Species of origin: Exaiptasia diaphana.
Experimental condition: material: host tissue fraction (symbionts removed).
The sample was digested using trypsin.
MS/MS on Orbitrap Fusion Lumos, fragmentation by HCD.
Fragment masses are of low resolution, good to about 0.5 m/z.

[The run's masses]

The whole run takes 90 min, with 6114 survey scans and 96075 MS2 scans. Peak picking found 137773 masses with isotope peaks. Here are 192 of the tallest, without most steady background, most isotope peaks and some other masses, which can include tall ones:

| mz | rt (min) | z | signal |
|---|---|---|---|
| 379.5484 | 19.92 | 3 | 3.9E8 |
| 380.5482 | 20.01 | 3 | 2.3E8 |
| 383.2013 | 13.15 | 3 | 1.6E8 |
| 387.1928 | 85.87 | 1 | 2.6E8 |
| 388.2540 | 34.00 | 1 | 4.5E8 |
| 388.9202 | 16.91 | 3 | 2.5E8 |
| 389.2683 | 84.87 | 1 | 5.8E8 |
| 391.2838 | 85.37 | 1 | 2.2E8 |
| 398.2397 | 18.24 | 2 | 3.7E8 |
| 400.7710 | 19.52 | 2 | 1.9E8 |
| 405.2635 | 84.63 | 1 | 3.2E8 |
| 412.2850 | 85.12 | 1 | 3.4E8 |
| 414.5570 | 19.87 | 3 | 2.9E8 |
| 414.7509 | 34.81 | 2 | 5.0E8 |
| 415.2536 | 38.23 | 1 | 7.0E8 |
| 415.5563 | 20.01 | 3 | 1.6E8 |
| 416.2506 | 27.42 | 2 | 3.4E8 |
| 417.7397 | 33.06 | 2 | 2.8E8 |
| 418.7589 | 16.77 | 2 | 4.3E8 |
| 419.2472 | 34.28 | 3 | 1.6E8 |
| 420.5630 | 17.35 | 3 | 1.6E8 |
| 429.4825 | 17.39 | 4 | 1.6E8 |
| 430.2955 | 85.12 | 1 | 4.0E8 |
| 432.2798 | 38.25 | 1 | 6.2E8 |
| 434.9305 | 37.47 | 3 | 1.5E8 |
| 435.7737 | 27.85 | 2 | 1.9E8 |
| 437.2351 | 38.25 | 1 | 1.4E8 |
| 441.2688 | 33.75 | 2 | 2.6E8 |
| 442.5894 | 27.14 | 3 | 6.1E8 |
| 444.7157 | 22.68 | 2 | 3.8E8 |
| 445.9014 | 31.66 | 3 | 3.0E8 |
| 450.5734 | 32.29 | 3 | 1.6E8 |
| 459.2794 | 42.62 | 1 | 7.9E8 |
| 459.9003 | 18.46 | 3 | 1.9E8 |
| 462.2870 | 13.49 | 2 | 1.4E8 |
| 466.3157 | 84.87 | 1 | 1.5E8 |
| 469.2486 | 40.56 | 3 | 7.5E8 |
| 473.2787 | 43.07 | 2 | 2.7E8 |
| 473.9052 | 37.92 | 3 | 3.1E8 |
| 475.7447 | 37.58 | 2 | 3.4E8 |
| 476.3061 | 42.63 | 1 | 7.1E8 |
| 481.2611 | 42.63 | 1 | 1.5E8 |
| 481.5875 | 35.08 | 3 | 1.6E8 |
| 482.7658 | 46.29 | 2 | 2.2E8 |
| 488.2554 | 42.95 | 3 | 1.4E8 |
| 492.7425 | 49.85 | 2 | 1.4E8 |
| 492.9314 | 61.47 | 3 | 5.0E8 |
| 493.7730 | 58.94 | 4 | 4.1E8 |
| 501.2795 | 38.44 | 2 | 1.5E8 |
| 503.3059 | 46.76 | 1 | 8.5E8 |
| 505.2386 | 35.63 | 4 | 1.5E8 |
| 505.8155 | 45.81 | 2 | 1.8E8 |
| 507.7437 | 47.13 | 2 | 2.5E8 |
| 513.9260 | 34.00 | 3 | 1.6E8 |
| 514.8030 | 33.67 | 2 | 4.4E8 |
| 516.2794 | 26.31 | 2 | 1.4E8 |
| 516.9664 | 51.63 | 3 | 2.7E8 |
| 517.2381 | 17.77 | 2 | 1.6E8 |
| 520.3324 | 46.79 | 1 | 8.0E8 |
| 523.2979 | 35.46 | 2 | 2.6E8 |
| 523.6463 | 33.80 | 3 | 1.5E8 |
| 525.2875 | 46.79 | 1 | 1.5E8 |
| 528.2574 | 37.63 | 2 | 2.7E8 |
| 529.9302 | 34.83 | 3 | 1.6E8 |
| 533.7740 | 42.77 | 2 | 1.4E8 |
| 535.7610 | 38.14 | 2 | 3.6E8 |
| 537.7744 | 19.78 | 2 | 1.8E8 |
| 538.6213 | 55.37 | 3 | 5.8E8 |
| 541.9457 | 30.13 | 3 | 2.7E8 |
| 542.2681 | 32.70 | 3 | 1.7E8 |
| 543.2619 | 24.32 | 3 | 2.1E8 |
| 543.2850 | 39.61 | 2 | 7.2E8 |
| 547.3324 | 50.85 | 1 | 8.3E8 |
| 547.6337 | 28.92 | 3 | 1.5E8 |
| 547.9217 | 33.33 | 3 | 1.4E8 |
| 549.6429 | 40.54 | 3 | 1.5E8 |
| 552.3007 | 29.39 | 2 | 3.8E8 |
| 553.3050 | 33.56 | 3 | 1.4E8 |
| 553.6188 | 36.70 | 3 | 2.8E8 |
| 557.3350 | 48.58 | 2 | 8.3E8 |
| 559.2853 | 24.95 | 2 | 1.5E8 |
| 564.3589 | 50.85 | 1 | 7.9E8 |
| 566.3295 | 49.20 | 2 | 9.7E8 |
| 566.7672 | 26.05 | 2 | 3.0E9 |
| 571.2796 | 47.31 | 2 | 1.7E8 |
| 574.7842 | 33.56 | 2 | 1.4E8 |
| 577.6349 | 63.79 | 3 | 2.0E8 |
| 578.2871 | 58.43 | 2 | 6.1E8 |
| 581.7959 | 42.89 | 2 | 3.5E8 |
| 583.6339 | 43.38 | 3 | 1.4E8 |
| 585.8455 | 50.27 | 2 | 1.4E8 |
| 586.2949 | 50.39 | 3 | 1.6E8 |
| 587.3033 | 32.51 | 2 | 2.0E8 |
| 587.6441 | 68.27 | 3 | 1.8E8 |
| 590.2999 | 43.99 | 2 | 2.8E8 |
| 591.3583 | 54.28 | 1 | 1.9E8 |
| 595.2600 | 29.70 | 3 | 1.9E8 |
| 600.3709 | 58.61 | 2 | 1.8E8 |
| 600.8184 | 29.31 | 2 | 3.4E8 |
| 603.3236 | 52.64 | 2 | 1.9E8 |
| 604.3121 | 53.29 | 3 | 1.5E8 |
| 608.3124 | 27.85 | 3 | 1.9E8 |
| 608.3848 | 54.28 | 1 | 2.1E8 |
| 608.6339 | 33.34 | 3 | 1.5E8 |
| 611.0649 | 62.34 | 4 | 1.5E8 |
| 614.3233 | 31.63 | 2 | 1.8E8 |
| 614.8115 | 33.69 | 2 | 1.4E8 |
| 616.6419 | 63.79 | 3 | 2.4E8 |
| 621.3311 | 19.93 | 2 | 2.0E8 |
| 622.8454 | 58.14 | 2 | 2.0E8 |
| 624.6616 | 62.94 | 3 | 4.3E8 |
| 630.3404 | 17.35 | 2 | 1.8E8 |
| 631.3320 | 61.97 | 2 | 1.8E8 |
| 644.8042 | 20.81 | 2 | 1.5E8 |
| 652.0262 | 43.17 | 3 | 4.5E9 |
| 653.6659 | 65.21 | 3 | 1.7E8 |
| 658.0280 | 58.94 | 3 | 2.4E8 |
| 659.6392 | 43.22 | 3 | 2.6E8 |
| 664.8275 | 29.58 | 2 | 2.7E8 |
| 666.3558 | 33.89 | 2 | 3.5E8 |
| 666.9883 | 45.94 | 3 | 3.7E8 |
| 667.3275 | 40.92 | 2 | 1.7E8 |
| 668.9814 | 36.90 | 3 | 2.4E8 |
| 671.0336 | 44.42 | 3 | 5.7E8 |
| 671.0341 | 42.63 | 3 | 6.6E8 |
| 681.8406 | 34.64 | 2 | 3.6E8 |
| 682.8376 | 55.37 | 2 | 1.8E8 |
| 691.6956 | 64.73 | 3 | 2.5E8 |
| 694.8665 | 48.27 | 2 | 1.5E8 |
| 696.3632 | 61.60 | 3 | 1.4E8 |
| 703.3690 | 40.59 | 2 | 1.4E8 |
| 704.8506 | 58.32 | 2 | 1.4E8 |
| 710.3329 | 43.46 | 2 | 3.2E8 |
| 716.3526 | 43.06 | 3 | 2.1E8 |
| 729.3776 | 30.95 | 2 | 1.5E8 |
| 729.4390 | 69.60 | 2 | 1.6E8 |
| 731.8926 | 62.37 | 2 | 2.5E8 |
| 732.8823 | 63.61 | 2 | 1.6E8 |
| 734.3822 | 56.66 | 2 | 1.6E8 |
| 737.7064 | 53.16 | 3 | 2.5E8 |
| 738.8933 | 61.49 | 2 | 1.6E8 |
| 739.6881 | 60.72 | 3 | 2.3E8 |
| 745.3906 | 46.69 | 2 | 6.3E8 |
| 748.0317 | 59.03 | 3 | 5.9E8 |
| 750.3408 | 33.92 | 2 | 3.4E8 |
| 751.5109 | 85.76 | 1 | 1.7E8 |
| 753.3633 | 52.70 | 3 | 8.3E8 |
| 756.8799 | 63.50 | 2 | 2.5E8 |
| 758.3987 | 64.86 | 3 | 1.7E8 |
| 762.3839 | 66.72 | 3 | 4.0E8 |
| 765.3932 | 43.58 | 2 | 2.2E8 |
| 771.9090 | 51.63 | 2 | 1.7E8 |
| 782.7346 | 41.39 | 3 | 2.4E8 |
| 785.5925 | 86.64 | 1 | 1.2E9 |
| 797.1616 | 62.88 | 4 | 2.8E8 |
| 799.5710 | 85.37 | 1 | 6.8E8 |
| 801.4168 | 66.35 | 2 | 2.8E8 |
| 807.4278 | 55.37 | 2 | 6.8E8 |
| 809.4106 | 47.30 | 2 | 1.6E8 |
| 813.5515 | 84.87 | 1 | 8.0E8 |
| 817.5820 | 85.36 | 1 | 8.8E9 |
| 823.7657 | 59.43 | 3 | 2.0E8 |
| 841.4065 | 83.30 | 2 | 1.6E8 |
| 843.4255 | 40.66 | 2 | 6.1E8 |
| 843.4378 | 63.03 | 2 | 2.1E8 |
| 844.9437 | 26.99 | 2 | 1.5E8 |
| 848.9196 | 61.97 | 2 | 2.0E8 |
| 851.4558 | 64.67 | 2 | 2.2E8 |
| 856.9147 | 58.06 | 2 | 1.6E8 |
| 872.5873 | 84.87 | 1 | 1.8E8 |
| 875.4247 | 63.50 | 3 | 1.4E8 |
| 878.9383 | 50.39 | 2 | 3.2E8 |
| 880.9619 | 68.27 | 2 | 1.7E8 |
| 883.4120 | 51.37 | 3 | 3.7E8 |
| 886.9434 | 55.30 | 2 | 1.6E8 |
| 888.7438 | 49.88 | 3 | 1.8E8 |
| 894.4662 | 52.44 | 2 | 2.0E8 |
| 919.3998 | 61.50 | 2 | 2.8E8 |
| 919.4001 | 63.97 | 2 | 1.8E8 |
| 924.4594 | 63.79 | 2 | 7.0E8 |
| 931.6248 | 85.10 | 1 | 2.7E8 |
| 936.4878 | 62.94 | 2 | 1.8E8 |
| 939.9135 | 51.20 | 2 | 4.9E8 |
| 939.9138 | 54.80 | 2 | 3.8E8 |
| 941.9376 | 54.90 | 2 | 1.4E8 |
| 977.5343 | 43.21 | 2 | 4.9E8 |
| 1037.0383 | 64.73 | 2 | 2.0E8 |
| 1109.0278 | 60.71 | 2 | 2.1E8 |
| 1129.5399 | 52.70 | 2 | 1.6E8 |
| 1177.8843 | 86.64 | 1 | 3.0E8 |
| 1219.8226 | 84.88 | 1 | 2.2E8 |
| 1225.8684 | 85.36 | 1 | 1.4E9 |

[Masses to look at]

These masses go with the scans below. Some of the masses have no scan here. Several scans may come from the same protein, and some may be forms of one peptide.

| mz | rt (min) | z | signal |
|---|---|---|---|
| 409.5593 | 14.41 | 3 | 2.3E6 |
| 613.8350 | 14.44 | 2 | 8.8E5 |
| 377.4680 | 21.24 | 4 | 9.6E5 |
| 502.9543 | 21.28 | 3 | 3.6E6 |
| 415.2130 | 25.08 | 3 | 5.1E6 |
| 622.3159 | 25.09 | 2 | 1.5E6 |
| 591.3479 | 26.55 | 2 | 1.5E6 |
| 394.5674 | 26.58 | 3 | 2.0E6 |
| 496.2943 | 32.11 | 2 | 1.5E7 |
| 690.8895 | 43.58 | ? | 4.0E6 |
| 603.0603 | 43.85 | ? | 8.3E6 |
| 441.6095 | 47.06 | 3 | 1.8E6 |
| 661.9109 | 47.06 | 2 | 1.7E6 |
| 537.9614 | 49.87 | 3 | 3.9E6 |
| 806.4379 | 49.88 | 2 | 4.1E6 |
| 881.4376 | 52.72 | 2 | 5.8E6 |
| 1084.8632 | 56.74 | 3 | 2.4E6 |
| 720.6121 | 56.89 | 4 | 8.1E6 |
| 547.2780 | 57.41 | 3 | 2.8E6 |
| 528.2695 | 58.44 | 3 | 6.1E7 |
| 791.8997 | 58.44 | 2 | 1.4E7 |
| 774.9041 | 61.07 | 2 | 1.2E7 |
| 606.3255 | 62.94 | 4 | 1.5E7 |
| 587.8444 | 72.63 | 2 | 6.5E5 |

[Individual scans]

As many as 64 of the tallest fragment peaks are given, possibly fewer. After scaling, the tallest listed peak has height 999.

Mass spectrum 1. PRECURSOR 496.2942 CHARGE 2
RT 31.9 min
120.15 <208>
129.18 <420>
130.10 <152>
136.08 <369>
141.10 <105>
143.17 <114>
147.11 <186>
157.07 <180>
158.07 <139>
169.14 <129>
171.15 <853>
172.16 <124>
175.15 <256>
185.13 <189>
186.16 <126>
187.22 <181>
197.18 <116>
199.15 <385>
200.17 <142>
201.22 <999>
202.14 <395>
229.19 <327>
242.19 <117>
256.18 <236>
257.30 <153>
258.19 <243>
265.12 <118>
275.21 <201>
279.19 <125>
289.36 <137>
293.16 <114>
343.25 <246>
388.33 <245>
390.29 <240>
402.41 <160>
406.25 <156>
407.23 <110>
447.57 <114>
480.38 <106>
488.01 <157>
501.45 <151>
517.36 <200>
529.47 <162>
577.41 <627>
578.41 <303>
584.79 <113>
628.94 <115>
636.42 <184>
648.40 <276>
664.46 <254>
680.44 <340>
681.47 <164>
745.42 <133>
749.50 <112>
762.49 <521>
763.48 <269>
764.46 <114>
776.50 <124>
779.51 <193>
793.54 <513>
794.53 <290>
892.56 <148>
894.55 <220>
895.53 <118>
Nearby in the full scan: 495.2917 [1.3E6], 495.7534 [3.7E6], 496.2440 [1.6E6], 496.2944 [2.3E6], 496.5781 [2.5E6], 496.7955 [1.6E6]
Fragment matches: 129.18 = y1-H2O | 136.08 = imm. Y | 147.11 = y1 | 171.15 = a2 | 199.15 = b2 | 258.19 = y2-NH3 | 275.21 = y2 | 388.33 = y3 | 501.45 = y4 | 664.46 = y5 | 776.50 = y6-NH3 | 793.54 = y6 | 794.53 = y6+i | 892.56 = y7
Call: VVEYLIQK
Certainty: high, 99%
From: Ankyrin (A0A913WWW2)

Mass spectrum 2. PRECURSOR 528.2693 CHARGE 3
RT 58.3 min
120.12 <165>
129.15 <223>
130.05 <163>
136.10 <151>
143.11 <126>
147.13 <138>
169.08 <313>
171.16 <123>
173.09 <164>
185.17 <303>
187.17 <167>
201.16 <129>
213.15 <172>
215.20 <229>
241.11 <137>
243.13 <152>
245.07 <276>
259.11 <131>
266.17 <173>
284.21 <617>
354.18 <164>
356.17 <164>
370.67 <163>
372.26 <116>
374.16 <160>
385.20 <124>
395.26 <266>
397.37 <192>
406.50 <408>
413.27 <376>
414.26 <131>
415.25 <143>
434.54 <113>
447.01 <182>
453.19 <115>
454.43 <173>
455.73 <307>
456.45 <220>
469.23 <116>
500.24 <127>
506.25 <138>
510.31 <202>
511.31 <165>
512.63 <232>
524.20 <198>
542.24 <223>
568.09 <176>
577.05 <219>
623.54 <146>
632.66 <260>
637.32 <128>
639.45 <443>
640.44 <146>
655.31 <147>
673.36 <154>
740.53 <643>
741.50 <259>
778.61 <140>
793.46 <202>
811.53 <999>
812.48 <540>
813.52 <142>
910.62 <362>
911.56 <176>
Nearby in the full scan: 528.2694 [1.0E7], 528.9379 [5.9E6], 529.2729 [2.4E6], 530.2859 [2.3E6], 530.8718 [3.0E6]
Fragment matches: 129.15 = y1-H2O | 147.13 = y1 | 169.08 = b2-H2O | 187.17 = b2 | 266.17 = y2-H2O | 284.21 = y2 | 395.26 = y3-H2O | 406.50 = y7^2 | 413.27 = y3 | 414.26 = y3+i | 455.73 = y8^2 | 512.63 = y9^2 | 542.24 = b5-H2O | 577.05 = y10^2 or b11-H2O^2 | 639.45 = y5 | 640.44 = y5+i | 655.31 = b6-H2O | 673.36 = b6 | 740.53 = y6 | 741.50 = y6+i | 811.53 = y7 | 812.48 = y7+i | 910.62 = y8 | 911.56 = y8+i
Call: EGDEELVATLLEHK
Certainty: high, 99%
From: Ankyrin (A0A913WWW2)

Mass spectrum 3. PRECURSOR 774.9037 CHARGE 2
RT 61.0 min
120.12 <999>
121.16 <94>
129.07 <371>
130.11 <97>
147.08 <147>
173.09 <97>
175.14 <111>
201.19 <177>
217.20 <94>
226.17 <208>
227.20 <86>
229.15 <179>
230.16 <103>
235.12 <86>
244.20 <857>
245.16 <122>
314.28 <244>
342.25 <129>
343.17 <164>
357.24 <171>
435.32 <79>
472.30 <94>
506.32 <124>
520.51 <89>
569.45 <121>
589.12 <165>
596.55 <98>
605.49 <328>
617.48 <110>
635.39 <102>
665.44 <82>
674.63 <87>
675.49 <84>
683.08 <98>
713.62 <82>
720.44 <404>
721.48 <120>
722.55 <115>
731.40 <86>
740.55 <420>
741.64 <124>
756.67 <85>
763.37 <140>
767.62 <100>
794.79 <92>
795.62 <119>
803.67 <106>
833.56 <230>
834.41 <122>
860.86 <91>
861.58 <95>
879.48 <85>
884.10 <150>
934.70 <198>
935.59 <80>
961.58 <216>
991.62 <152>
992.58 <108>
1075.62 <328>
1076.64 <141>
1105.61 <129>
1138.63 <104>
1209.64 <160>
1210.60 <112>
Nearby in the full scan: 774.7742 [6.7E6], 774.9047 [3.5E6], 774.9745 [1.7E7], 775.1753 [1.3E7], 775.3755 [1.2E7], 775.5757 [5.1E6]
Fragment matches: 120.12 = imm. F | 175.14 = y1 | 217.20 = b2 | 343.17 = b4-H2O | 435.32 = y3 | 506.32 = y4 | 605.49 = y5 | 720.44 = y6 | 721.48 = y6+i | 833.56 = y7 | 834.41 = y7+i | 961.58 = y8 | 1075.62 = y9 | 1076.64 = y9+i
Call: ESSGLNQIDVAFLR
Certainty: high, 99%
From: Ankyrin (A0A913WWW2)

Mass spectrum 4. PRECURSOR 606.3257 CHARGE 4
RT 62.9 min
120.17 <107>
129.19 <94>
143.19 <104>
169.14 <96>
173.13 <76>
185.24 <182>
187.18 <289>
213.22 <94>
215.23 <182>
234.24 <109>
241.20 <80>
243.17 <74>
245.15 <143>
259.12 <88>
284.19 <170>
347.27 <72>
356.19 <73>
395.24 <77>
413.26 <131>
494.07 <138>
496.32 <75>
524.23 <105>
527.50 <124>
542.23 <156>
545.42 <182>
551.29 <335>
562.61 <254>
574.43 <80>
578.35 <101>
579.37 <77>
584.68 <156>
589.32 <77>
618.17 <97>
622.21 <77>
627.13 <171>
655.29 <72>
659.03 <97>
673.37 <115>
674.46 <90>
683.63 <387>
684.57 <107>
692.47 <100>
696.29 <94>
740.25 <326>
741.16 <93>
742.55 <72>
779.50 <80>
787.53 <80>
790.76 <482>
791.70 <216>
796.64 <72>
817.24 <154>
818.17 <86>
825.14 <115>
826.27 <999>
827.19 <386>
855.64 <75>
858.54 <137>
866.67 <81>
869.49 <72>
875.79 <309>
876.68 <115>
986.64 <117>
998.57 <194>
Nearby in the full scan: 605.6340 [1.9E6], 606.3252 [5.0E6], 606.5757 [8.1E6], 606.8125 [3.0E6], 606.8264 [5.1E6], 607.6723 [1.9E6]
Against scan 2, the neutral mass is about 839.49 Da heavier. Recurring here: that scan's b2. Moved by the same mass, divided by the ion's charge: that scan's y1 to 986.64 (y9 here), y7^2 to 826.27 (y15^2 here).
Fragment matches: 129.19 = y1-H2O | 169.14 = b2-H2O | 187.18 = b2 | 234.24 = y2 | 284.19 = b3-H2O | 347.27 = y3 | 494.07 = y9^2 or y13^3 | 527.50 = y14^3 | 542.23 = b5-H2O | 551.29 = y15^3 | 562.61 = y10^2 | 574.43 = y5 | 627.13 = y11^2 | 673.37 = y6 or b6 | 683.63 = y12^2 | 740.25 = y13^2 | 787.53 = y7 | 790.76 = y14^2 | 826.27 = y15^2 | 858.54 = y8 | 866.67 = b16-H2O^2 or y16-H2O^2 | 875.79 = y16^2 or b16^2 | 986.64 = y9
Call: EGDEELVATLLEHKANVNLLSK
Certainty: high, 99%
From: Ankyrin (A0A913WWW2)

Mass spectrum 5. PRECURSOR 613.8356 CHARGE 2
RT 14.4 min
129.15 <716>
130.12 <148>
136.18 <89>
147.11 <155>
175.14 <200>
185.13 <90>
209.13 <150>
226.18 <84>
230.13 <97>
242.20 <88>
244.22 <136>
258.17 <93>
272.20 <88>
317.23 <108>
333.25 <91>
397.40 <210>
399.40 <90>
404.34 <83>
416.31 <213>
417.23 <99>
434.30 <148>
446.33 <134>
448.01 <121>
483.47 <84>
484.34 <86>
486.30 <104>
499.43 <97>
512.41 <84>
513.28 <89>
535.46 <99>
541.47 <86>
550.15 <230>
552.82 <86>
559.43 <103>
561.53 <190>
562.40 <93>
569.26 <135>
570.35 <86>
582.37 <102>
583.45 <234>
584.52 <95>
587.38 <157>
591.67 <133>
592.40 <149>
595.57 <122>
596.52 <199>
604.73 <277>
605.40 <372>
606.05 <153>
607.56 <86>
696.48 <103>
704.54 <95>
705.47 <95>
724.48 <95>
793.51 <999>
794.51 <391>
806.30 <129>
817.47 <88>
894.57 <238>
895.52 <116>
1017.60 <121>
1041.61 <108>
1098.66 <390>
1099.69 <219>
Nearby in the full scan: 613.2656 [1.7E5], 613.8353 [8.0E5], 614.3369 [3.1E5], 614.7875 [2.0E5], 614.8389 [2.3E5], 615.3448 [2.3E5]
Fragment matches: 175.14 = y1 | 317.23 = y3 | 333.25 = b3 | 397.40 = y7^2 | 416.31 = b4-H2O | 434.30 = b4 | 446.33 = y4 | 448.01 = y8^2 | 513.28 = b5-H2O | 583.45 = y5 | 584.52 = y5+i | 696.48 = y6 | 793.51 = y7 | 794.51 = y7+i | 894.57 = y8 | 895.52 = y8+i | 1041.61 = y9 | 1098.66 = y10 | 1099.69 = y10+i
Call: KGFTPLHEAAR
Certainty: high, 99%
From: Ankyrin (A0A913WWW2)

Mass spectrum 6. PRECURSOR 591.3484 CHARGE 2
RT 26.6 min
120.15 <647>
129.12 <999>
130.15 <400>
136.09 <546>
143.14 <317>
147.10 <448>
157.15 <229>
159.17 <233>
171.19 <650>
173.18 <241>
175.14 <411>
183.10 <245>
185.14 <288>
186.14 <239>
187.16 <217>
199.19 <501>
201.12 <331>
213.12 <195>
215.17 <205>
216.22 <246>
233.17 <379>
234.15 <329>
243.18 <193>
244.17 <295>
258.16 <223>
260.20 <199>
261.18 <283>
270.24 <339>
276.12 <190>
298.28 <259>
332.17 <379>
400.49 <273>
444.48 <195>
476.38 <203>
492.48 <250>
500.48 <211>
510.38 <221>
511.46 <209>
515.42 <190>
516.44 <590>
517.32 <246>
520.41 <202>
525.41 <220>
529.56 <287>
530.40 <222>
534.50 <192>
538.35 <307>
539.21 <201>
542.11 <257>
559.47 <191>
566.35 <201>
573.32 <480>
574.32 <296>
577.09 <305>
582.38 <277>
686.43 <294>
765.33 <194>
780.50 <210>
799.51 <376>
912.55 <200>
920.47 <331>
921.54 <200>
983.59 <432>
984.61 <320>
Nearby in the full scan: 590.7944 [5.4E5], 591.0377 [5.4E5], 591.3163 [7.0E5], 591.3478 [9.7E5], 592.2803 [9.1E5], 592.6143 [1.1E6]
Fragment matches: 129.12 = y1-H2O | 147.10 = y1 | 171.19 = a2 | 199.19 = b2 | 216.22 = y2-H2O | 270.24 = b3 | 400.49 = y7^2 | 492.48 = y9^2 | 542.11 = y10^2 | 573.32 = y5 | 582.38 = parent-H2O^2 | 686.43 = y6 | 799.51 = y7 | 912.55 = y8 | 983.59 = y9 | 984.61 = y9+i
Call: VVAILLHSDSK
Certainty: high, 99%
From: Ankyrin (A0A913WWW2)

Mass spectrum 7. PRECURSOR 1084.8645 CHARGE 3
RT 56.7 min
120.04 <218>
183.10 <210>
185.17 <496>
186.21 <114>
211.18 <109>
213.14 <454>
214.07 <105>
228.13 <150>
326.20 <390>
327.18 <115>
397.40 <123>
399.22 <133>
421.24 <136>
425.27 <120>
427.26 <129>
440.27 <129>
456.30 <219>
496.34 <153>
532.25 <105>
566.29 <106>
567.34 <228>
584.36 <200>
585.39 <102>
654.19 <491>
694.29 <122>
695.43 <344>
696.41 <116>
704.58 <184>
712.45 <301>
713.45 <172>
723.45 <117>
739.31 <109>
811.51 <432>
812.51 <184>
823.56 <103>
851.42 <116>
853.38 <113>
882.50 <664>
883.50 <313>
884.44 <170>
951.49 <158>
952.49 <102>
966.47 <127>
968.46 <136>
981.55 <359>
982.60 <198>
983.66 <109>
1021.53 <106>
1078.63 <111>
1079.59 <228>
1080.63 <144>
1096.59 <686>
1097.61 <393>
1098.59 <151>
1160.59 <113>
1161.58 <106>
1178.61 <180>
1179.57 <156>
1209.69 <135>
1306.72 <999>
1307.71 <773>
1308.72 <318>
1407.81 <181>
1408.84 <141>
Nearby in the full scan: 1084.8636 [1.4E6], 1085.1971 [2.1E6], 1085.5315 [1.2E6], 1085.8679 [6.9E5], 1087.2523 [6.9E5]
Fragment matches: 120.04 = imm. F | 185.17 = a2 | 213.14 = b2 | 326.20 = b3 | 399.22 = y3 | 440.27 = b4 | 456.30 = y4 | 566.29 = y5-H2O | 567.34 = y5-NH3 | 584.36 = y5 | 585.39 = y5+i | 654.19 = y12^2 | 694.29 = y6-H2O | 704.58 = y13^2 | 712.45 = y6 | 713.45 = y6+i | 811.51 = y7 | 812.51 = y7+i | 882.50 = y8 | 883.50 = y8+i | 951.49 = b9-NH3 | 952.49 = b9-NH3+i | 968.46 = b9 | 981.55 = y9 | 982.60 = y9+i | 1078.63 = b10-H2O or y10-H2O | 1096.59 = y10 or b10 | 1178.61 = b11-NH3 | 1179.57 = b11-NH3+i | 1209.69 = y11 | 1306.72 = y12 | 1307.71 = y12+i | 1407.81 = y13 | 1408.84 = y13+i
Call: VLLNNDGNQQVTTEDGFTPIDVAVQQGHDK
Certainty: high, 99%
From: Ankyrin (A0A913WWW2)

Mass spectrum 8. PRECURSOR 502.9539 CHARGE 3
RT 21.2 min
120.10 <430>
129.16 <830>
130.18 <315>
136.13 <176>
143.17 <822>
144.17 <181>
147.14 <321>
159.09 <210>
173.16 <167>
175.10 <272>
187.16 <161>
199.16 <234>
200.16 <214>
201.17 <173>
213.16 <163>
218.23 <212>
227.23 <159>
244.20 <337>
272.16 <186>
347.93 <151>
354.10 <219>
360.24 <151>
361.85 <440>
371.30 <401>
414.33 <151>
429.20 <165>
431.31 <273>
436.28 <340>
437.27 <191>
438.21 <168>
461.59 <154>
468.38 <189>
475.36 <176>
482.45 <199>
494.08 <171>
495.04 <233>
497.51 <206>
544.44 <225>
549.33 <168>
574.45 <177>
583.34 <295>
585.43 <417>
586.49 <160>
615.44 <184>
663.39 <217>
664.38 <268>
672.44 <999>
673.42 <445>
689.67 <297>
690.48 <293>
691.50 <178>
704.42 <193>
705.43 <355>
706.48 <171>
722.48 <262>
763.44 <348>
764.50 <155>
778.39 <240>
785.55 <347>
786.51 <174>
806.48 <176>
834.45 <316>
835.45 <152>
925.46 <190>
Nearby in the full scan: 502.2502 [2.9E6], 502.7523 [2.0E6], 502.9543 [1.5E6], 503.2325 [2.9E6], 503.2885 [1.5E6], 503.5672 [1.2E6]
Fragment matches: 175.10 = y1 | 360.24 = y3 | 361.85 = b7^2 | 431.31 = y4 | 482.45 = b10^2 | 544.44 = y5 | 574.45 = b12^2 | 585.43 = b6 | 586.49 = b6+i | 615.44 = y6 | 672.44 = y7 | 673.42 = y7+i | 704.42 = b7-H2O | 722.48 = b7 | 785.55 = y8 | 786.51 = y8+i
Call: KGNTALHIGALAGQR
Certainty: high, 99%
From: Ankyrin (A0A913WWW2)

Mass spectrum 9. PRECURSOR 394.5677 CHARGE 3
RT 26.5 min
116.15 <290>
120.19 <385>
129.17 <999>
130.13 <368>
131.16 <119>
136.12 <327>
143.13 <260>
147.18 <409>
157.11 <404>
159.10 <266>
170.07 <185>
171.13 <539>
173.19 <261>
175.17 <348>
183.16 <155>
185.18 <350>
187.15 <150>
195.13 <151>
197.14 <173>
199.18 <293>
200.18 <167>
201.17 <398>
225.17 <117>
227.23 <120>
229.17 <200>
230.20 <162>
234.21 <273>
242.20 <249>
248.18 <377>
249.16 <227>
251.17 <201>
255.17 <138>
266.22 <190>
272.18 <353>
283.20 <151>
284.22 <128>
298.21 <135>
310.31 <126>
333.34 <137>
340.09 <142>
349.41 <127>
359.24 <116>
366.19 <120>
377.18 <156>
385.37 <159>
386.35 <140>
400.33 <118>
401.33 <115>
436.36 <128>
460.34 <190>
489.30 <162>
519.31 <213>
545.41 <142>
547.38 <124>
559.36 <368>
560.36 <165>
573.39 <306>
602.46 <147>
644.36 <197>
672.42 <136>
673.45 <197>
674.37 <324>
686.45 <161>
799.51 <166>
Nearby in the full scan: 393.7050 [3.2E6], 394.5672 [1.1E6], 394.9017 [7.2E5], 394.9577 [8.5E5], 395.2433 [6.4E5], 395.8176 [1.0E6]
Same neutral mass as scan 6, in a different charge state and at about the same time. Shared peaks include that scan's b2, y1, y5, y6, y7 and y7^2.
Fragment matches: 129.17 = y1-H2O | 147.18 = y1 | 171.13 = a2 | 175.17 = y3^2 | 199.18 = b2 | 234.21 = y2 | 242.20 = a3 | 349.41 = y3 | 400.33 = y7^2 | 436.36 = y4 | 573.39 = y5 | 686.45 = y6 | 799.51 = y7
Call: VVAILLHSDSK
Certainty: high, 99%
From: Ankyrin (A0A913WWW2)

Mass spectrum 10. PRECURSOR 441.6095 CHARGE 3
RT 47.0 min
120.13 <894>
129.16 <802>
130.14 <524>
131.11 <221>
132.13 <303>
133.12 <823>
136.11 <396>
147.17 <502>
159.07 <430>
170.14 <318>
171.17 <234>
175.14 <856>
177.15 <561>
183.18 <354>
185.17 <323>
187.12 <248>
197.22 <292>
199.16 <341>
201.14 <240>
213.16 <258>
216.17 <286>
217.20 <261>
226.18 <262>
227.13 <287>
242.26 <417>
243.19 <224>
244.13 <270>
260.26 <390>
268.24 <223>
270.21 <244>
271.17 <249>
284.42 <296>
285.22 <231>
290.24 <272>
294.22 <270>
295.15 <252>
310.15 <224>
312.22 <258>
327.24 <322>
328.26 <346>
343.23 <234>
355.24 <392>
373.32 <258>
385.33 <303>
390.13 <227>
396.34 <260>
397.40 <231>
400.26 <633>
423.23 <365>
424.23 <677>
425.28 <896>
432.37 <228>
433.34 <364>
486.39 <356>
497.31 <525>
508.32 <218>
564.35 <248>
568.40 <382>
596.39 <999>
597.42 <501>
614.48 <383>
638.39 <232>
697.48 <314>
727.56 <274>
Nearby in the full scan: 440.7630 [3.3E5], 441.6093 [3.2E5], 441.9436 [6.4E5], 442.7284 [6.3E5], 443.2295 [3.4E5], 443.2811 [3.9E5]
Fragment matches: 129.16 = y1-H2O | 136.11 = b2^2 | 147.17 = y1 | 242.26 = y2-H2O | 260.26 = y2 | 271.17 = b2 | 355.24 = b6^2 | 373.32 = y3 | 400.26 = b3 | 486.39 = y4 | 497.31 = b4 | 596.39 = b5 | 597.42 = b5+i | 614.48 = y5 | 727.56 = y6
Call: NREPVIQLLLK
Certainty: high, 99%
From: Ankyrin (A0A913WWW2)

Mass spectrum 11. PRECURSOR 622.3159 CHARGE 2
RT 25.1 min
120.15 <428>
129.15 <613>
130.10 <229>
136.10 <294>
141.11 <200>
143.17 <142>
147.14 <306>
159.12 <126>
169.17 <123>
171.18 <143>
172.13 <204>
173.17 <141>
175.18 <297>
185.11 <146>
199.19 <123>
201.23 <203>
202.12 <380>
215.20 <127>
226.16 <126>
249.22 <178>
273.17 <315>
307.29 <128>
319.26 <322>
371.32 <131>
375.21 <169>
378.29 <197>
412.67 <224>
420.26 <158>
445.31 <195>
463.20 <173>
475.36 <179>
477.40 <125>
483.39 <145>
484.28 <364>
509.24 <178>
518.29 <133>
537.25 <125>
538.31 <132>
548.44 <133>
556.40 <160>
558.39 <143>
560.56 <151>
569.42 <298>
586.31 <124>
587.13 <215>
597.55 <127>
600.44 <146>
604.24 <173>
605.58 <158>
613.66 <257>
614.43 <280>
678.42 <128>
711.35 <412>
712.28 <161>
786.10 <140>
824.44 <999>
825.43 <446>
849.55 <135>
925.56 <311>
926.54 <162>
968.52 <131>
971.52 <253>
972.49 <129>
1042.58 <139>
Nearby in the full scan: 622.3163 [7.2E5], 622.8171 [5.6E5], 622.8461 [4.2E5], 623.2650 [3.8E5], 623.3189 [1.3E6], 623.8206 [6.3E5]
Fragment matches: 120.15 = imm. F | 129.15 = y1-H2O | 147.14 = y1 | 172.13 = b2 | 307.29 = y2 | 319.26 = b3 | 378.29 = y3 | 420.26 = b4 | 477.40 = y4 | 613.66 = parent-H2O^2 | 614.43 = y5 | 824.44 = y7 | 825.43 = y7+i | 849.55 = b8-NH3 | 925.56 = y8 | 926.54 = y8+i
Call: NGFTPLHVAC[Carbamidomethyl]K
Certainty: high, 99%
From: Ankyrin (A0A913WWW2)

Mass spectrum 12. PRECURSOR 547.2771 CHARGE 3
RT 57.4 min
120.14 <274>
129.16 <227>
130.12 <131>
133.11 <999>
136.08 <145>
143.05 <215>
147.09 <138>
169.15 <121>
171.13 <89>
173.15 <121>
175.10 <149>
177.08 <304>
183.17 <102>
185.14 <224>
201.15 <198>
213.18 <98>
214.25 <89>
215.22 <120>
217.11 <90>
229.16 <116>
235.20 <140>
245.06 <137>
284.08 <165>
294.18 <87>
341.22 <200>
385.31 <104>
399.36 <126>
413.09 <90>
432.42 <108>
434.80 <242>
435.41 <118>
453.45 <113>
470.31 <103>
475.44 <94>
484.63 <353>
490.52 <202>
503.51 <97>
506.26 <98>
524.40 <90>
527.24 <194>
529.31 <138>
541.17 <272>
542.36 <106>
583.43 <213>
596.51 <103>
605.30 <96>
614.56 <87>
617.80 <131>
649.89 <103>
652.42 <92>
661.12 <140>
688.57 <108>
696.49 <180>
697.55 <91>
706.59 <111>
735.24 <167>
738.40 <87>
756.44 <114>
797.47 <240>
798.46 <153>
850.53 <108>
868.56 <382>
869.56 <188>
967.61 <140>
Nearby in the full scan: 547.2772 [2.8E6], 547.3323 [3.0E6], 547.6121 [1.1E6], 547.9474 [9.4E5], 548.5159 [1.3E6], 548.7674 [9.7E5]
Compared with scan 2, this peptide measures about 57.02 Da heavier. Recurring here: that scan's y1. Shifted by that mass: that scan's y2 to 341.22, y3 to 470.31, y5 to 696.49, y6 to 797.47, y7 to 868.56.
Fragment matches: 129.16 = y1-H2O | 147.09 = y1 | 169.15 = b2-H2O | 171.13 = y2^2 | 341.22 = y2 | 434.80 = y7^2 | 470.31 = y3 | 484.63 = y8^2 | 529.31 = b10^2 | 541.17 = y9^2 | 583.43 = y4 | 696.49 = y5 | 697.55 = y5+i | 797.47 = y6 | 798.46 = y6+i | 868.56 = y7 | 869.56 = y7+i | 967.61 = y8
Call: EGDEELVATLLEH[Carbamidomethyl]K
Certainty: medium, 75%
From: Ankyrin (A0A913WWW2), if the peptide is right

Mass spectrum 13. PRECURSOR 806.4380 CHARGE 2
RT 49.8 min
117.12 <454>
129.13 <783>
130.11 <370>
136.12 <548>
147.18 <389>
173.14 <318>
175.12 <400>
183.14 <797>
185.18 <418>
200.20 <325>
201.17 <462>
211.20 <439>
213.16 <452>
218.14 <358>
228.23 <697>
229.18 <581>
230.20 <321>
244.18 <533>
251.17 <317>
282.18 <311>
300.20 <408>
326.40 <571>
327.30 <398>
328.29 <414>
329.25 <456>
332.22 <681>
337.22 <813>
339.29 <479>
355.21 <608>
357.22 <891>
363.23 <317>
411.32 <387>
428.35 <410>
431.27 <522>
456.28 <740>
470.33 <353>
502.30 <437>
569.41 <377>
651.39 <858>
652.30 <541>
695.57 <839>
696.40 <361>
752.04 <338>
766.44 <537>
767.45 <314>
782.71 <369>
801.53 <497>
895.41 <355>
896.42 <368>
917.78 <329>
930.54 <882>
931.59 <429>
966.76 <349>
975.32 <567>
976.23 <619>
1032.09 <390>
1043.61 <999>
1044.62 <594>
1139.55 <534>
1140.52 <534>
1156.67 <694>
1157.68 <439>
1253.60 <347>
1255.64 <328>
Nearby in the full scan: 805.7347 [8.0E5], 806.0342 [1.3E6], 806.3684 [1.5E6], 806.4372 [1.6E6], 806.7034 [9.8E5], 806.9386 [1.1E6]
Fragment matches: 129.13 = b2 | 147.18 = y1 | 200.20 = a3 or y2-H2O | 218.14 = y2 | 228.23 = b3 | 332.22 = y3 | 357.22 = b4 | 431.27 = y4 | 456.28 = b5 | 502.30 = y5 | 569.41 = b6 | 801.53 = y8 | 930.54 = y9 | 931.59 = y9+i | 1043.61 = y10 | 1044.62 = y10+i | 1156.67 = y11 | 1157.68 = y11+i | 1255.64 = y12
Call: GAVEVLLENNAAVNAK
Certainty: high, 99%
From: Ankyrin (A0A913WWW2)

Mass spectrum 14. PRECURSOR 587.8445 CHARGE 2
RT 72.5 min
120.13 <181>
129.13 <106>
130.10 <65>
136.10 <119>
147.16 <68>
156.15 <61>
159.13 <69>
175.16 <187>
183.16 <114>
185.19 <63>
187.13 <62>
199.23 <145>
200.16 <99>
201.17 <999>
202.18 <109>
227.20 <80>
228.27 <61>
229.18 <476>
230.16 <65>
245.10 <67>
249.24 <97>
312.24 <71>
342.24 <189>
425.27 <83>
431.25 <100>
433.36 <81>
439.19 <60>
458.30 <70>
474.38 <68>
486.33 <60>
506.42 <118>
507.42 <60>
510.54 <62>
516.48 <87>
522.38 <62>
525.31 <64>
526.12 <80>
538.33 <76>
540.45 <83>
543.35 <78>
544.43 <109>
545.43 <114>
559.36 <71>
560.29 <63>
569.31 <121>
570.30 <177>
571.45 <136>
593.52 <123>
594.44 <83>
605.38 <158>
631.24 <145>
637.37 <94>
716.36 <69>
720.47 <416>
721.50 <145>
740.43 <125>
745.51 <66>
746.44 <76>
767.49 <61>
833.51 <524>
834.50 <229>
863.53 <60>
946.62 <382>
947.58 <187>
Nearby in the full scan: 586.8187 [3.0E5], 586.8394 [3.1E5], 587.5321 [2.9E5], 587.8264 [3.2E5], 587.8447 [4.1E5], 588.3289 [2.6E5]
Fragment matches: 120.13 = imm. F | 175.16 = y1 | 201.17 = a2 | 229.18 = b2 | 342.24 = b3 | 506.42 = y4 | 570.30 = b5 | 605.38 = y5 | 720.47 = y6 | 721.50 = y6+i | 740.43 = b7 | 833.51 = y7 | 834.50 = y7+i | 946.62 = y8 | 947.58 = y8+i
Call: DILIDVAFLR
Certainty: high, 99%
From: a variant or close relative of Ankyrin (A0A913WWW2)

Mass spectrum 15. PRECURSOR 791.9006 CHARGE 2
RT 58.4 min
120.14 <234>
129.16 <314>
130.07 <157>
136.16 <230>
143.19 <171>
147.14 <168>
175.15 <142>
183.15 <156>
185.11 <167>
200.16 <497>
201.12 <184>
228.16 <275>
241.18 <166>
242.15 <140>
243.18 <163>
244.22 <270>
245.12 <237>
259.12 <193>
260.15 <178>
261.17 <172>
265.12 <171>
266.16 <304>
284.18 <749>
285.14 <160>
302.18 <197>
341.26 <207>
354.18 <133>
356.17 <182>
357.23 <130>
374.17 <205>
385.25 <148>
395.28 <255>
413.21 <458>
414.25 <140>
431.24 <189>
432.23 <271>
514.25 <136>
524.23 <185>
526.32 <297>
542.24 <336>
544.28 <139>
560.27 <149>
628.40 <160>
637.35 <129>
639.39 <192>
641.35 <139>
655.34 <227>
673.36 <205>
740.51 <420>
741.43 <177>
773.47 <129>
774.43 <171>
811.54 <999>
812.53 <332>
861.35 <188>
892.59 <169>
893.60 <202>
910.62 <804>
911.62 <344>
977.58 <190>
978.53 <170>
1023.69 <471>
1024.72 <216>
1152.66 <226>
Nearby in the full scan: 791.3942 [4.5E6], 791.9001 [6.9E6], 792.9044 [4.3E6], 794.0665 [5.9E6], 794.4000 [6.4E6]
Same neutral mass as scan 2, at another charge and at about the same time. Shared peaks include that scan's b6, y1, y5, y6, y7 and y8.
Fragment matches: 129.16 = y1-H2O | 147.14 = y1 | 266.16 = y2-H2O | 284.18 = y2 or b3-H2O | 302.18 = b3 | 395.28 = y3-H2O | 413.21 = y3 or b4-H2O | 431.24 = b4 | 526.32 = y4 | 542.24 = b5-H2O | 560.27 = b5 | 639.39 = y5 | 655.34 = b6-H2O | 673.36 = b6 | 740.51 = y6 | 741.43 = y6+i | 811.54 = y7 | 812.53 = y7+i | 892.59 = y8-H2O | 893.60 = y8-NH3 | 910.62 = y8 | 911.62 = y8+i | 1023.69 = y9 | 1024.72 = y9+i | 1152.66 = y10 or b11-H2O
Call: EGDEELVATLLEHK
Certainty: high, 99%
From: Ankyrin (A0A913WWW2)

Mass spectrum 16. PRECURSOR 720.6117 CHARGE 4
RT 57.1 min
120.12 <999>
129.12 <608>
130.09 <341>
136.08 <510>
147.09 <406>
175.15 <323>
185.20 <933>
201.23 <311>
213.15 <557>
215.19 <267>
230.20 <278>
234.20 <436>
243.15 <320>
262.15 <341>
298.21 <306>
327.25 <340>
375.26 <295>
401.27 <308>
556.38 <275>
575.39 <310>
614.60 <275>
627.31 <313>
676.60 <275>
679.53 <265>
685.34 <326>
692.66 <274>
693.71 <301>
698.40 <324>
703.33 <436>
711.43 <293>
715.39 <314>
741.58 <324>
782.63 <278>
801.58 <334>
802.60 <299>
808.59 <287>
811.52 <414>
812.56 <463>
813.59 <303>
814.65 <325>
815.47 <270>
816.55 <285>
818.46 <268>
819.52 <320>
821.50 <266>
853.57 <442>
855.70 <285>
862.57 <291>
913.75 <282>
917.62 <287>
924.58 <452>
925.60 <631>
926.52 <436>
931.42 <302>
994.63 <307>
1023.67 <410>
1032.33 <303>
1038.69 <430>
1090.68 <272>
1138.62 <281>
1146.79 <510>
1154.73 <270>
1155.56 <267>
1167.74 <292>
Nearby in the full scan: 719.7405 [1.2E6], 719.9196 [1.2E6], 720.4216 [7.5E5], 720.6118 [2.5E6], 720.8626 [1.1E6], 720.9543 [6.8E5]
Fragment matches: 120.12 = imm. F | 129.12 = y1-H2O | 147.09 = y1 | 185.20 = a2 | 213.15 = b2 | 327.25 = b3 | 816.55 = b7 | 821.50 = b23^3 | 853.57 = y8 | 862.57 = b16-H2O^2 | 917.62 = y17^2 | 1023.67 = y10 | 1032.33 = y20^2 | 1146.79 = y22^2
Call: VINFLNDGGDIHTC[Carbamidomethyl]NANGLNALHLSAK picked at isotope +1
Certainty: fairly high, 85%
From: Ankyrin (A0A913WWW2)

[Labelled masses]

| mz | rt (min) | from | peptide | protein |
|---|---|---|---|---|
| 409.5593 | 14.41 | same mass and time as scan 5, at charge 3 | KGFTPLHEAAR | Ankyrin (A0A913WWW2) |
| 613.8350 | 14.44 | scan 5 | KGFTPLHEAAR | Ankyrin (A0A913WWW2) |
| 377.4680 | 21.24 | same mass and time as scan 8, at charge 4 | KGNTALHIGALAGQR | Ankyrin (A0A913WWW2) |
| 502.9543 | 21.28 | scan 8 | KGNTALHIGALAGQR | Ankyrin (A0A913WWW2) |
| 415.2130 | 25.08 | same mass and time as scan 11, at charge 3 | NGFTPLHVAC[Carbamidomethyl]K | Ankyrin (A0A913WWW2) |
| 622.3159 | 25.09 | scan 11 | NGFTPLHVAC[Carbamidomethyl]K | Ankyrin (A0A913WWW2) |
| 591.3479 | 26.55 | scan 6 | VVAILLHSDSK | Ankyrin (A0A913WWW2) |
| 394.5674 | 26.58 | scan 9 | VVAILLHSDSK | Ankyrin (A0A913WWW2) |
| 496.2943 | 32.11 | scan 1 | VVEYLIQK | Ankyrin (A0A913WWW2) |
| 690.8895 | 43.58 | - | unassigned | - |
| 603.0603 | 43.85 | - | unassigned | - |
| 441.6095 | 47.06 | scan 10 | NREPVIQLLLK | Ankyrin (A0A913WWW2) |
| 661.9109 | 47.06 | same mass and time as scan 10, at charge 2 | NREPVIQLLLK | Ankyrin (A0A913WWW2) |
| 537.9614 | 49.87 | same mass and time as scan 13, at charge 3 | GAVEVLLENNAAVNAK | Ankyrin (A0A913WWW2) |
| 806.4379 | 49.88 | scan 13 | GAVEVLLENNAAVNAK | Ankyrin (A0A913WWW2) |
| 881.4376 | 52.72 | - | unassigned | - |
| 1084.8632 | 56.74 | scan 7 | VLLNNDGNQQVTTEDGFTPIDVAVQQGHDK | Ankyrin (A0A913WWW2) |
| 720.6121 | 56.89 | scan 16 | VINFLNDGGDIHTC[Carbamidomethyl]NANGLNALHLSAK picked at isotope +1 | Ankyrin (A0A913WWW2) |
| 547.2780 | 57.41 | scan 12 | EGDEELVATLLEH[Carbamidomethyl]K (uncertain) | Ankyrin (A0A913WWW2), if the peptide is right |
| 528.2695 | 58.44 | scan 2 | EGDEELVATLLEHK | Ankyrin (A0A913WWW2) |
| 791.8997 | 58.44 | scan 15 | EGDEELVATLLEHK | Ankyrin (A0A913WWW2) |
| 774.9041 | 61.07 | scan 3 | ESSGLNQIDVAFLR | Ankyrin (A0A913WWW2) |
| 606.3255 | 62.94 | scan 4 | EGDEELVATLLEHKANVNLLSK | Ankyrin (A0A913WWW2) |
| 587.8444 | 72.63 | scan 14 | DILIDVAFLR | a variant or close relative of Ankyrin (A0A913WWW2) |

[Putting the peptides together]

- Scans 1, 2, 3, 4, 5, 6, 7, 8, 9, 10, 11, 13, 14, 15 and 16: 13 peptides of Ankyrin (A0A913WWW2) or of its close relatives. Scan 12 may belong here too.